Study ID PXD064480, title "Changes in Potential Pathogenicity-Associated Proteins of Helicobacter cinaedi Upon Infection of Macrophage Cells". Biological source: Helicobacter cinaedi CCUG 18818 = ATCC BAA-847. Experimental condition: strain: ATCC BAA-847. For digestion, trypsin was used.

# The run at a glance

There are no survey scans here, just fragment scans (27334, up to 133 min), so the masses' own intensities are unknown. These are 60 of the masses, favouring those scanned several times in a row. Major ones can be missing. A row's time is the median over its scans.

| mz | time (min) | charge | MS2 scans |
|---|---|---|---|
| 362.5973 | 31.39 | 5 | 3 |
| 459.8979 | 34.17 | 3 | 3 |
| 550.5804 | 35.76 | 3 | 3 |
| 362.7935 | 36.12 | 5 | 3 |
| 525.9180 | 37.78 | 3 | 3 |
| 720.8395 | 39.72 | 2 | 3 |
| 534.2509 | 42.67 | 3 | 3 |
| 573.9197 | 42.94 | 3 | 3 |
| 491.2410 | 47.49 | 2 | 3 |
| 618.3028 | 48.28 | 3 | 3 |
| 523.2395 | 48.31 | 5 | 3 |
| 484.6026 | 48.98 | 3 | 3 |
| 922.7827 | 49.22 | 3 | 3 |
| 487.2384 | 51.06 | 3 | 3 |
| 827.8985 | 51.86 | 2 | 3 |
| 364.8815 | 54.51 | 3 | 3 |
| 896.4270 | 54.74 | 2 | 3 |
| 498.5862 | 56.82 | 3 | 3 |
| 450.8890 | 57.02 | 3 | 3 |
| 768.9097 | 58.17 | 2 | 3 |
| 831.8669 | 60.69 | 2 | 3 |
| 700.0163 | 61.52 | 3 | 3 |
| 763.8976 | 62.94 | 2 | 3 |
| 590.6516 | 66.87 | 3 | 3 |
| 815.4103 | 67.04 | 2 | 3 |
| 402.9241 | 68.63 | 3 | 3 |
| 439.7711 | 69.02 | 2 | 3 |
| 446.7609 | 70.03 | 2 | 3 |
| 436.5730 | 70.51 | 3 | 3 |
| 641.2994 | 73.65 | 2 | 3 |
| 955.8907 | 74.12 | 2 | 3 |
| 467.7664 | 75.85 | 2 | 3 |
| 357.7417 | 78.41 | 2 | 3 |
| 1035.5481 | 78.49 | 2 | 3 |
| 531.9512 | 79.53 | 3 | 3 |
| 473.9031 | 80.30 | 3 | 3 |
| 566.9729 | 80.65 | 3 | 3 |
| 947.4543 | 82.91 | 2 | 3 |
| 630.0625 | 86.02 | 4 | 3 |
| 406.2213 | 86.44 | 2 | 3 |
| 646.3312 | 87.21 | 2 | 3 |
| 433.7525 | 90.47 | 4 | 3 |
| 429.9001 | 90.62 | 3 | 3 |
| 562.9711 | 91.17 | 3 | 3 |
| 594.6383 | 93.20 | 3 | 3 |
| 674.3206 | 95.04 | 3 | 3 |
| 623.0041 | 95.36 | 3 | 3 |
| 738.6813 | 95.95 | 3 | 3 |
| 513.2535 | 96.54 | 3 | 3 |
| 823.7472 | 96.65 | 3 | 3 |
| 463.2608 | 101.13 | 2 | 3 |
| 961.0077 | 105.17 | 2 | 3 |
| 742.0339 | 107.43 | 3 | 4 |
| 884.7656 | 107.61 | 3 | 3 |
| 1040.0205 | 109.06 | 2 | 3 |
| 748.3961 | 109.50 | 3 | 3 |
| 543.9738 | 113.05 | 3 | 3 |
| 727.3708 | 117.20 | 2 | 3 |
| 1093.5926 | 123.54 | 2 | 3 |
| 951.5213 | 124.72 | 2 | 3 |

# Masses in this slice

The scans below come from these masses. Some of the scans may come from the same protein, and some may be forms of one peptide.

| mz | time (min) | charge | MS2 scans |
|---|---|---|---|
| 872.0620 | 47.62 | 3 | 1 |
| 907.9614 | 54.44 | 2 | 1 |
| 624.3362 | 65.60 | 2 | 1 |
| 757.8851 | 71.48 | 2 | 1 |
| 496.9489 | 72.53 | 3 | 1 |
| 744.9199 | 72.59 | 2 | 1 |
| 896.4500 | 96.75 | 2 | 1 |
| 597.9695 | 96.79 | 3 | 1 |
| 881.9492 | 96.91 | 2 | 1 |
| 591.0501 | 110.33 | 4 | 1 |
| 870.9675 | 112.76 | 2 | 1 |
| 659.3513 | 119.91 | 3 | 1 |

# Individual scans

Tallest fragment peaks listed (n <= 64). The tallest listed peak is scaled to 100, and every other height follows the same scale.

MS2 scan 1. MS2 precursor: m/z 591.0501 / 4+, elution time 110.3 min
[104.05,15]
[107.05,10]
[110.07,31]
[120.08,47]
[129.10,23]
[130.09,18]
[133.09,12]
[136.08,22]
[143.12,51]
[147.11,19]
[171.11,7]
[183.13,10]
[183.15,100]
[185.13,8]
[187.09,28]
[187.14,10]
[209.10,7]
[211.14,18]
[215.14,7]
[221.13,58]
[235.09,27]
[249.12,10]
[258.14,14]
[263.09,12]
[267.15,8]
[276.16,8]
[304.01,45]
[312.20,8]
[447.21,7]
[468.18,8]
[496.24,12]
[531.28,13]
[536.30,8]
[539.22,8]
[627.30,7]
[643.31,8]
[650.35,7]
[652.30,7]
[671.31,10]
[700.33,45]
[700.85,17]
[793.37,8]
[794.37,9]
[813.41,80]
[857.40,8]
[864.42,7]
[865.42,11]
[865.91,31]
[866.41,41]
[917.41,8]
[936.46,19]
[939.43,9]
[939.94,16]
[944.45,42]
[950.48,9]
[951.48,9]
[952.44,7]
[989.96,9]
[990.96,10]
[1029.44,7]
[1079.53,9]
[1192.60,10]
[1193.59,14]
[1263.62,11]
ID: GIPITFGSDAHALEHIGFGYEK as its M+2 isotope
Match confidence: near certain, 99%
From: Histidinol-phosphatase (HCCG_01431, A0ABN0BBI4)
Fragment assignments: 110.07 imm. H; 120.08 imm. F; 129.10 y1-18; 130.09 y1-17; 136.08 imm. Y; 143.12 a2; 147.11 y1; 171.11 b2; 183.15 int. IP-28; 185.13 int. AL; 187.14 int. IT-28; 209.10 int. AH; 211.14 int. IP; 215.14 int. IT; 221.13 int. TF-28; 249.12 int. TF; 258.14 y2-18; 276.16 y2; 496.24 y4; 643.31 y5; 700.33 y6; 700.85 y12^2; 813.41 y7; 857.40 y16-17^2; 865.91 y16^2; 866.41 y16^2 M+1; 939.43 y17^2; 939.94 y17^2 M+1; 950.48 y8; 951.48 y8 M+1; 989.96 y18^2; 1079.53 y9; 1192.60 y10; 1263.62 y11

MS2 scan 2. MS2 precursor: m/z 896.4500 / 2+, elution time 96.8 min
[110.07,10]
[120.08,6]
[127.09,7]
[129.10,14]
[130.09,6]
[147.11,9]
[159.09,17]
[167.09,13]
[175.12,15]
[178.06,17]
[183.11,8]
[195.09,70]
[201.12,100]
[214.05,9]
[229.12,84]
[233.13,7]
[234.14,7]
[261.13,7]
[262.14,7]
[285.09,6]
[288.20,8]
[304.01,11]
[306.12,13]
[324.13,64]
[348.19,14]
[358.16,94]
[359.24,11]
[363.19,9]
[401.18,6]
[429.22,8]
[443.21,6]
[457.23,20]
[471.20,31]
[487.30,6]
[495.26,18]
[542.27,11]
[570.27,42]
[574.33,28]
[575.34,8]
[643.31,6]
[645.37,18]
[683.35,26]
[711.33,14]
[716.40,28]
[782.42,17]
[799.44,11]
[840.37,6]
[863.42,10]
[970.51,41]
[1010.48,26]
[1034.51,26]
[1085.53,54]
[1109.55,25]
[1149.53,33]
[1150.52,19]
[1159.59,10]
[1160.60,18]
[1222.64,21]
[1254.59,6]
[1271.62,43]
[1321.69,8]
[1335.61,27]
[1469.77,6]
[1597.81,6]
ID: GHEFVIVIGESEFNSK
Match confidence: near certain, 99%
From: Histidine--tRNA ligase (hisS, A0AAI8QH06)
Fragment assignments: 110.07 imm. H; 120.08 imm. F; 129.10 y1-18; 130.09 y1-17; 147.11 y1; 167.09 a2; 195.09 b2; 234.14 y2; 306.12 b3-18; 324.13 b3; 348.19 y3; 443.21 a4; 471.20 b4; 495.26 y4; 542.27 a5; 570.27 b5; 683.35 b6; 711.33 y6; 782.42 b7; 840.37 y7; 1010.48 y9; 1109.55 y10; 1222.64 y11; 1321.69 y12; 1597.81 y14
Probably mixed in: DIEVWDGNM[Oxidation]AASQALR, 2+, precursor 896.42. Ions: 175.12 y1; 229.12 b2; 288.20 y2; 358.16 b3; 359.24 y3; 457.23 b4; 487.30 y4; 574.33 y5; 643.31 b5; 645.37 y6; 716.40 y7; 1034.51 y10; 1149.53 y11; 1335.61 y12

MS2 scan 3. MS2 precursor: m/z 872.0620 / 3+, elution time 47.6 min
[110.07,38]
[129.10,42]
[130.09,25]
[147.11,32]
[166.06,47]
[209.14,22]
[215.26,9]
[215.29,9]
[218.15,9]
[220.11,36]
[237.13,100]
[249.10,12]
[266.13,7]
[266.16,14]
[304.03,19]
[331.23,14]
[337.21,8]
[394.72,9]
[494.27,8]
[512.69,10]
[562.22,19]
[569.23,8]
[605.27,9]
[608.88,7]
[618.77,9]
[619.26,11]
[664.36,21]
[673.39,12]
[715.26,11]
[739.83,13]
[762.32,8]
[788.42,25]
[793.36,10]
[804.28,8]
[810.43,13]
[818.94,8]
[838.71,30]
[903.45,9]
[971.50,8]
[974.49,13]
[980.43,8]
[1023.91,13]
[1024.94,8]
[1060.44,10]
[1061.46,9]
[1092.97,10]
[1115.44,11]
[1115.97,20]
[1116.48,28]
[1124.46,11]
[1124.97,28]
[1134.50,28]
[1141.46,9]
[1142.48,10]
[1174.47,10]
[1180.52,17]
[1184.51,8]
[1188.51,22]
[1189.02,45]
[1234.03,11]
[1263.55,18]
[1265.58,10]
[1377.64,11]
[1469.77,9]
ID: unknown

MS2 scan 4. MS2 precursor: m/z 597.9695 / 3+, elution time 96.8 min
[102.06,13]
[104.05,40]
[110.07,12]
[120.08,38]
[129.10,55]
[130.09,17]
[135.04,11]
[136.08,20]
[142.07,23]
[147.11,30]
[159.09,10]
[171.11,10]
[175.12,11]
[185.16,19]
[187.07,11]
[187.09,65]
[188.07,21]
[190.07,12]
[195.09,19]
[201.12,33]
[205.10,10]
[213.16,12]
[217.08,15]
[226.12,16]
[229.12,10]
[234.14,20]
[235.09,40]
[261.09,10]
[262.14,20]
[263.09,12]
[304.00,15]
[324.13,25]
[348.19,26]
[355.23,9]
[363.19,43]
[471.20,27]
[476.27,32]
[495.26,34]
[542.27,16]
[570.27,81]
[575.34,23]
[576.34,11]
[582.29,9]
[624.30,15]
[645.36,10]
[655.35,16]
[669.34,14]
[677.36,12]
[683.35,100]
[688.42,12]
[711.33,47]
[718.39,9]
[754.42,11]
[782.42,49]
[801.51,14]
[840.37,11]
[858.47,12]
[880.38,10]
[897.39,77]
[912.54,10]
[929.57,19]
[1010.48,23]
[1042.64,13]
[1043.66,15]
The same neutral mass as scan 2, at another charge and at about the same time. Recurring here: scan 2's b7, y1, y2, y3, y4, y6, y7 and y9.
ID: GHEFVIVIGESEFNSK
Match confidence: near certain, 99%
From: Histidine--tRNA ligase (hisS, A0AAI8QH06)
Fragment assignments: 102.06 imm. E; 110.07 imm. H; 120.08 imm. F; 129.10 y1-18; 130.09 y1-17; 147.11 y1; 171.11 int. IG; 185.16 int. VI-28; 187.07 int. GE; 195.09 b2; 213.16 int. VI; 217.08 int. ES; 234.14 y2; 324.13 b3; 348.19 y3; 471.20 b4; 495.26 y4; 542.27 a5; 570.27 b5; 624.30 y5; 655.35 a6; 683.35 b6; 711.33 y6; 754.42 a7; 782.42 b7; 840.37 y7; 897.39 y8; 1010.48 y9

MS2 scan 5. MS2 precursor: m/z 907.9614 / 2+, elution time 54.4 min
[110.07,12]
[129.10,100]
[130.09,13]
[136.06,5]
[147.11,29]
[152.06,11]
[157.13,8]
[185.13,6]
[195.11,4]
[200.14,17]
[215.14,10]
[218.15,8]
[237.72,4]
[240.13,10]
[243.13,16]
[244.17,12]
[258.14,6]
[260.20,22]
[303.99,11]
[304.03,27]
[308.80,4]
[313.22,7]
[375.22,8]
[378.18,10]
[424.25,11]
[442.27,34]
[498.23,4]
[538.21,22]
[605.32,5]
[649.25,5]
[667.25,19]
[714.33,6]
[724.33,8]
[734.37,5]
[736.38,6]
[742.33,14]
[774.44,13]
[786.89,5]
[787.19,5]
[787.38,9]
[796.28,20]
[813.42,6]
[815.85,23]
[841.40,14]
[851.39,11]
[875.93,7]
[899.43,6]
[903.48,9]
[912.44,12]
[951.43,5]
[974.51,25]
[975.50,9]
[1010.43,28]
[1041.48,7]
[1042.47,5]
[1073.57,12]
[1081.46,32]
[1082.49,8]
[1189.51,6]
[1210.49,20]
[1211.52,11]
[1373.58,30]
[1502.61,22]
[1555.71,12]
ID: none found
A peptide near this m/z would explain some peaks: LAKEYEATLEEC[Carbamidomethyl]C[Carbamidomethyl]AK, 2+, precursor 907.92. Ions: 147.11 y1; 185.13 b2; 218.15 y2; 313.22 b3; 378.18 y3; 442.27 b4; 538.21 y4; 667.25 y5; 734.37 b6; 1010.43 y8; 1081.46 y9; 1373.58 y11; 1502.61 y12

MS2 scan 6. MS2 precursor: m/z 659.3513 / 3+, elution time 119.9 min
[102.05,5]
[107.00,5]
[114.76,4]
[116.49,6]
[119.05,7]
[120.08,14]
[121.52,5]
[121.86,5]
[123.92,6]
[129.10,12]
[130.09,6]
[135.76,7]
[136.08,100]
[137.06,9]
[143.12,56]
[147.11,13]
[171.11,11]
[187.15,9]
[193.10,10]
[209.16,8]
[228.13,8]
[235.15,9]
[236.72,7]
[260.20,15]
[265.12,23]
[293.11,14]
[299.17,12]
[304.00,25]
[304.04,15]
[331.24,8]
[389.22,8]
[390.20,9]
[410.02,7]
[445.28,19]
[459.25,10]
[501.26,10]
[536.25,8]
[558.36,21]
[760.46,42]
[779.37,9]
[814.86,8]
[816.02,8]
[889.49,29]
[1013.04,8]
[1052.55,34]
ID: GLGYYTGIVYETTLNALK
Match confidence: near certain, 99%
From: Histidine--tRNA ligase (hisS, A0AAI8QH06)
Fragment assignments: 102.05 imm. E; 129.10 y1-18; 130.09 y1-17; 136.08 imm. Y; 143.12 a2; 147.11 y1; 171.11 b2; 228.13 b3; 260.20 y2; 265.12 int. YT; 293.11 int. YE; 299.17 int. LNA; 331.24 y3; 445.28 y4; 536.25 b5-18; 558.36 y5; 760.46 y7; 889.49 y8; 1052.55 y9

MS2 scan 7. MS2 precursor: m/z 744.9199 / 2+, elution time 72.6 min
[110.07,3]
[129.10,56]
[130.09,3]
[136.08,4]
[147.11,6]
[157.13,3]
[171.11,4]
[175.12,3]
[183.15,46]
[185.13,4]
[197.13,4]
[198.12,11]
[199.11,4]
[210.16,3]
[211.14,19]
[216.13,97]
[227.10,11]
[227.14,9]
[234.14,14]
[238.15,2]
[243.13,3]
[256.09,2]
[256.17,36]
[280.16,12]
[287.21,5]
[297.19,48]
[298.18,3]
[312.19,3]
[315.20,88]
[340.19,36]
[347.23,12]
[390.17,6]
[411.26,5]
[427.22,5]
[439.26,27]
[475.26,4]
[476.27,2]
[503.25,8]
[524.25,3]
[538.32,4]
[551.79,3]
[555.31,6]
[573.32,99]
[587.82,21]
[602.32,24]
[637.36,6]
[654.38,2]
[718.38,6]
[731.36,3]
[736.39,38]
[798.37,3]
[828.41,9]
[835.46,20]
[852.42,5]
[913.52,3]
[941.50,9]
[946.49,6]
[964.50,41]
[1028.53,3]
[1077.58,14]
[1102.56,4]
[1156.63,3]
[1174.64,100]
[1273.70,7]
ID: SKVPIEVYPEISK
Match confidence: near certain, 99%
From: Histidine--tRNA ligase (hisS, A0AAI8QH06)
Fragment assignments: 129.10 y1-18; 130.09 y1-17; 136.08 imm. Y; 147.11 y1; 183.15 int. PI-28; 197.13 int. VP; 198.12 b2-18; 199.11 b2-17; 211.14 int. PI; 216.13 b2; 227.10 int. PE; 234.14 y2; 243.13 int. IE; 287.21 a3; 297.19 b3-18; 298.18 b3-17; 315.20 b3; 340.19 int. PIE; 347.23 y3; 390.17 int. YPE; 427.22 int. PEIS; 439.26 int. VPIE; 476.27 y4; 503.25 int. YPEI; 555.31 y5-18; 573.32 y5; 587.82 y10^2; 602.32 int. PIEVY; 637.36 y11^2; 654.38 b6; 718.38 y6-18; 736.39 y6; 835.46 y7; 946.49 y8-18; 964.50 y8; 1077.58 y9; 1156.63 y10-18; 1174.64 y10; 1273.70 y11

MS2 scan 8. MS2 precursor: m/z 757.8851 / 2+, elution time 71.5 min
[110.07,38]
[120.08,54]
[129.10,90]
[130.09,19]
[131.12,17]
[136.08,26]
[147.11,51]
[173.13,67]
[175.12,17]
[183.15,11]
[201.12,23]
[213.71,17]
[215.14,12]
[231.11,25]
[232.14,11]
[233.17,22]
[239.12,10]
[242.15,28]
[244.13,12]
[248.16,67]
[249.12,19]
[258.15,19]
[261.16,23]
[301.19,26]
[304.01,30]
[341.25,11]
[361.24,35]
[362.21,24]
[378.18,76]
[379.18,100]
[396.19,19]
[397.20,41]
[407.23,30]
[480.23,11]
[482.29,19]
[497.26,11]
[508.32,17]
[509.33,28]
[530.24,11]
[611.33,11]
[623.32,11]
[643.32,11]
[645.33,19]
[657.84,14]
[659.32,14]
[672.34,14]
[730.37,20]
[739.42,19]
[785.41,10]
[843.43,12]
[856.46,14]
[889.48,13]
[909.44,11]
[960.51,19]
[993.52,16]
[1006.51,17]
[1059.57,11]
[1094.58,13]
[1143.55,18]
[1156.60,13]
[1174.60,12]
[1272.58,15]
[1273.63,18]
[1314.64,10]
ID: SIGYTHALYFTNK
Match confidence: near certain, 99%
From: Histidinol-phosphatase (HCCG_01431, A0ABN0BBI4)
Fragment assignments: 110.07 imm. H; 120.08 imm. F; 129.10 y1-18; 130.09 y1-17; 136.08 imm. Y; 147.11 y1; 173.13 a2; 201.12 b2; 244.13 y2-17; 258.15 b3; 261.16 y2; 362.21 y3; 497.26 y8^2; 657.84 y11^2; 659.32 b6; 672.34 y5; 785.41 y6; 843.43 b8; 856.46 y7; 993.52 y8; 1006.51 b9; 1094.58 y9; 1314.64 y11

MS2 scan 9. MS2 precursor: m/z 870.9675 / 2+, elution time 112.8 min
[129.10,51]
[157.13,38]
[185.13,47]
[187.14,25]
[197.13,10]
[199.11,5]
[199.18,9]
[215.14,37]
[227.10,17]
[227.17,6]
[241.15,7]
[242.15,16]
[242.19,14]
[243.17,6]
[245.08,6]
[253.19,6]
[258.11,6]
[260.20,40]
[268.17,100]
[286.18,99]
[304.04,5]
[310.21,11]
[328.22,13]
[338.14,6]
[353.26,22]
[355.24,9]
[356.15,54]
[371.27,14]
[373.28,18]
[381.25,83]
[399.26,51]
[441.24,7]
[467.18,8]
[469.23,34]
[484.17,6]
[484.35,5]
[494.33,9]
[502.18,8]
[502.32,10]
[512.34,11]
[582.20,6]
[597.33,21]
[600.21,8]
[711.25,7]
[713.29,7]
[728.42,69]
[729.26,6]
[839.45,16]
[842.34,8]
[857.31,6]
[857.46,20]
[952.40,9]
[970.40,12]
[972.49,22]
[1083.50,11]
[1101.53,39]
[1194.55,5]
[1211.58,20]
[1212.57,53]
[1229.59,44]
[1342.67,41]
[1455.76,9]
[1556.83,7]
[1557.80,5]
ID: ALTLIQEDEPEELKI
Match confidence: near certain, 99%
From: Histidine--tRNA ligase (hisS, A0AAI8QH06)
Fragment assignments: 157.13 a2; 185.13 b2; 187.14 int. LT-28; 197.13 int. LT-18; 199.11 int. EP-28; 199.18 int. LI-28; 215.14 int. LT; 227.10 int. EP; 227.17 int. LI; 242.15 int. IQ; 242.19 y2-18; 243.17 y2-17; 245.08 int. ED; 258.11 int. QE; 260.20 y2; 268.17 b3-18; 286.18 b3; 310.21 int. LTL-18; 328.22 int. LTL; 338.14 int. EPE-18; 355.24 int. LIQ; 356.15 int. EPE; 371.27 a4; 373.28 y3; 381.25 b4-18; 399.26 b4; 469.23 int. PEEL; 484.35 a5; 494.33 b5-18; 502.18 int. QEDE; 502.32 y4; 512.34 b5; 597.33 int. PEELK; 728.42 y6; 839.45 y7-18; 857.46 y7; 972.49 y8; 1101.53 y9; 1211.58 y10-18; 1212.57 y10-17; 1229.59 y10; 1342.67 y11; 1455.76 y12

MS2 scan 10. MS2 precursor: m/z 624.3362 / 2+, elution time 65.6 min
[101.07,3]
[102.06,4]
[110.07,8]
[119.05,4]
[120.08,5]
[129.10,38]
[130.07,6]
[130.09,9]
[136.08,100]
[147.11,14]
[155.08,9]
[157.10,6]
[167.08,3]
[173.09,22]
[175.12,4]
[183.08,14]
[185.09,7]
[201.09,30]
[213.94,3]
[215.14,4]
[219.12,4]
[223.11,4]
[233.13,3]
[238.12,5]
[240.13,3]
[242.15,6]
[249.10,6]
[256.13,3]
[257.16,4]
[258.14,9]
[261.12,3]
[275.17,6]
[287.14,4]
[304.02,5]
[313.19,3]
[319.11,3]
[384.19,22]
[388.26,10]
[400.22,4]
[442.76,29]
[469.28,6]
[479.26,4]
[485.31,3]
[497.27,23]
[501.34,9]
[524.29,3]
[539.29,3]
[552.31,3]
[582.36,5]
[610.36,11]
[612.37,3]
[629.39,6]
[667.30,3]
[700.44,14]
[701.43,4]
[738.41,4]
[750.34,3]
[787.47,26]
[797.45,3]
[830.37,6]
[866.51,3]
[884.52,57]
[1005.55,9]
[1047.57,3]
ID: EAYPSAQILQK
Match confidence: near certain, 99%
From: Histidinol-phosphatase (HCCG_01431, A0ABN0BBI4)
Fragment assignments: 101.07 imm. Q; 102.06 a1; 129.10 y1-18; 130.09 y1-17; 136.08 imm. Y; 147.11 y1; 157.10 int. PS-28; 167.08 int. PS-18; 173.09 a2; 183.08 b2-18; 185.09 int. PS; 201.09 b2; 233.13 int. YP-28; 238.12 int. PSA-18; 242.15 int. QI; 256.13 int. PSA; 257.16 y2-18; 258.14 y2-17; 261.12 int. YP; 275.17 y2; 287.14 int. SAQ; 313.19 int. AQI; 384.19 int. PSAQ; 388.26 y3; 400.22 int. SAQI; 442.76 y8^2; 497.27 int. PSAQI; 501.34 y4; 524.29 y9^2; 610.36 int. PSAQIL; 612.37 y5-17; 629.39 y5; 700.44 y6; 787.47 y7; 866.51 y8-18; 884.52 y8; 1047.57 y9

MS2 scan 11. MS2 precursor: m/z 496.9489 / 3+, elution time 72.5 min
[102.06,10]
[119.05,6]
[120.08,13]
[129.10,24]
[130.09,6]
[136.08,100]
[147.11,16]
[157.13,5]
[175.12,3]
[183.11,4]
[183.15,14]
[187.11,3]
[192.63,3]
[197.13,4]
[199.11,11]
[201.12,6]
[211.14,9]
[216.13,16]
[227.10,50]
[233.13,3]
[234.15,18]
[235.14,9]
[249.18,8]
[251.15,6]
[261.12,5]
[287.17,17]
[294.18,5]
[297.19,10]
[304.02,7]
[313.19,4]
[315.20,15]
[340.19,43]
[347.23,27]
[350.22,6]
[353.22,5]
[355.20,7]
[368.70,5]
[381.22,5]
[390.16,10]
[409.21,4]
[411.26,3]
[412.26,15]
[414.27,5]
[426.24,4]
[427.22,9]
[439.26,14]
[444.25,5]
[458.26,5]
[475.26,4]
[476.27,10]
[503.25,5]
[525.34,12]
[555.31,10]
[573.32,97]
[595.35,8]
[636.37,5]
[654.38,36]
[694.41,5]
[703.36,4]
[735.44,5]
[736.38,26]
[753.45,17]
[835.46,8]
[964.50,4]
The same neutral mass as scan 7, at another charge and at about the same time. The peaks in common include scan 7's y1, y2, y3, y4, y5, y6, y7 and y8.
ID: SKVPIEVYPEISK
Match confidence: near certain, 99%
From: Histidine--tRNA ligase (hisS, A0AAI8QH06)
Fragment assignments: 102.06 imm. E; 129.10 y1-18; 130.09 y1-17; 136.08 imm. Y; 147.11 y1; 183.11 int. IS-18; 183.15 int. PI-28; 197.13 int. VP; 199.11 b2-17; 201.12 int. IS; 211.14 int. PI; 216.13 b2; 227.10 int. PE; 233.13 int. YP-28; 234.15 y2; 261.12 int. YP; 287.17 y5^2; 297.19 b3-18; 315.20 b3; 340.19 int. PIE; 347.23 y3; 368.70 y6^2; 390.16 int. YPE; 412.26 b4; 427.22 int. PEIS; 439.26 int. VPIE; 458.26 y4-18; 476.27 y4; 503.25 int. YPEI; 525.34 b5; 555.31 y5-18; 573.32 y5; 636.37 b6-18; 654.38 b6; 735.44 b7-18; 736.38 y6; 753.45 b7; 835.46 y7; 964.50 y8

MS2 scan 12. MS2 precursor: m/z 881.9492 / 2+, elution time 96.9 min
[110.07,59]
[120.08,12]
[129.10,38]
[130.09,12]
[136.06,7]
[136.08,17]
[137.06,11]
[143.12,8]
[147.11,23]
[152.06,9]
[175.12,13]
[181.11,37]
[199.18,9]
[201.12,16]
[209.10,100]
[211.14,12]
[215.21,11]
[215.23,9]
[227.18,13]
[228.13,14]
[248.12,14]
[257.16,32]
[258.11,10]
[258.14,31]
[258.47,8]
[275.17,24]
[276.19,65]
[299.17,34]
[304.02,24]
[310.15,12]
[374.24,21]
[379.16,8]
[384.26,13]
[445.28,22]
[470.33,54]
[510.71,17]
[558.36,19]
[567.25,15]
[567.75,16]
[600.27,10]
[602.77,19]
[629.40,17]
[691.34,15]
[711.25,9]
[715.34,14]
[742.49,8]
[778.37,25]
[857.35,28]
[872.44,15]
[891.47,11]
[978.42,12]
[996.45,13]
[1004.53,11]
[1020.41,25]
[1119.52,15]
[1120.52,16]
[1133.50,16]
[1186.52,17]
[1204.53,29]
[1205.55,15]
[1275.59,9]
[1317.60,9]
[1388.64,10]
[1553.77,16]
ID: HATGTMEEYIALAVQK as its M+1 isotope
Match confidence: near certain, 99%
From: Histidinol-phosphatase (HCCG_01431, A0ABN0BBI4)
Fragment assignments: 110.07 imm. H; 129.10 y1-18; 130.09 y1-17; 136.08 imm. Y; 147.11 y1; 181.11 a2; 209.10 b2; 228.13 int. VQ; 257.16 y2-18; 258.14 y2-17; 275.17 y2; 299.17 int. AVQ; 310.15 b3; 374.24 y3; 445.28 y4; 510.71 b9^2; 558.36 y5; 567.25 b10^2; 567.75 b10^2 M+1; 602.77 b11^2; 629.40 y6; 742.49 y7; 857.35 b8; 872.44 precursor-18^2; 1020.41 b9; 1133.50 b10; 1186.52 b11-18; 1204.53 b11; 1317.60 b12; 1388.64 b13; 1553.77 y14

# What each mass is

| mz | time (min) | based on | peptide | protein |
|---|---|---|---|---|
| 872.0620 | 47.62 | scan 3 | unknown | - |
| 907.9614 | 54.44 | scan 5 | unknown | - |
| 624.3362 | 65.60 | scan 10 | EAYPSAQILQK | Histidinol-phosphatase (A0ABN0BBI4) |
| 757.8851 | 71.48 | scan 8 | SIGYTHALYFTNK | Histidinol-phosphatase (A0ABN0BBI4) |
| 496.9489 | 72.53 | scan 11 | SKVPIEVYPEISK | hisS |
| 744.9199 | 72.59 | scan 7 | SKVPIEVYPEISK | hisS |
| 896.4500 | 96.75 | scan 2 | GHEFVIVIGESEFNSK | hisS |
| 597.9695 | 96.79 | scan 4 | GHEFVIVIGESEFNSK | hisS |
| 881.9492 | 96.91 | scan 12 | HATGTMEEYIALAVQK as its M+1 isotope | Histidinol-phosphatase (A0ABN0BBI4) |
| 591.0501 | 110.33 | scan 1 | GIPITFGSDAHALEHIGFGYEK as its M+2 isotope | Histidinol-phosphatase (A0ABN0BBI4) |
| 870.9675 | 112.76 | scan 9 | ALTLIQEDEPEELKI | hisS |
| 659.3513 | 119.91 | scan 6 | GLGYYTGIVYETTLNALK | hisS |

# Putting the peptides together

- Scans 1, 8, 10 and 12: 4 peptides of Histidinol-phosphatase (HCCG_01431, A0ABN0BBI4). These scans cover residues 14-29, 200-210, 215-236 and 243-255 of its 262 residues.
- Scans 2, 4, 6, 7, 9 and 11: 4 peptides of Histidine--tRNA ligase (hisS, A0AAI8QH06). These scans cover residues 281-298, 375-387, 399-414 and 435-449 of its 449 residues.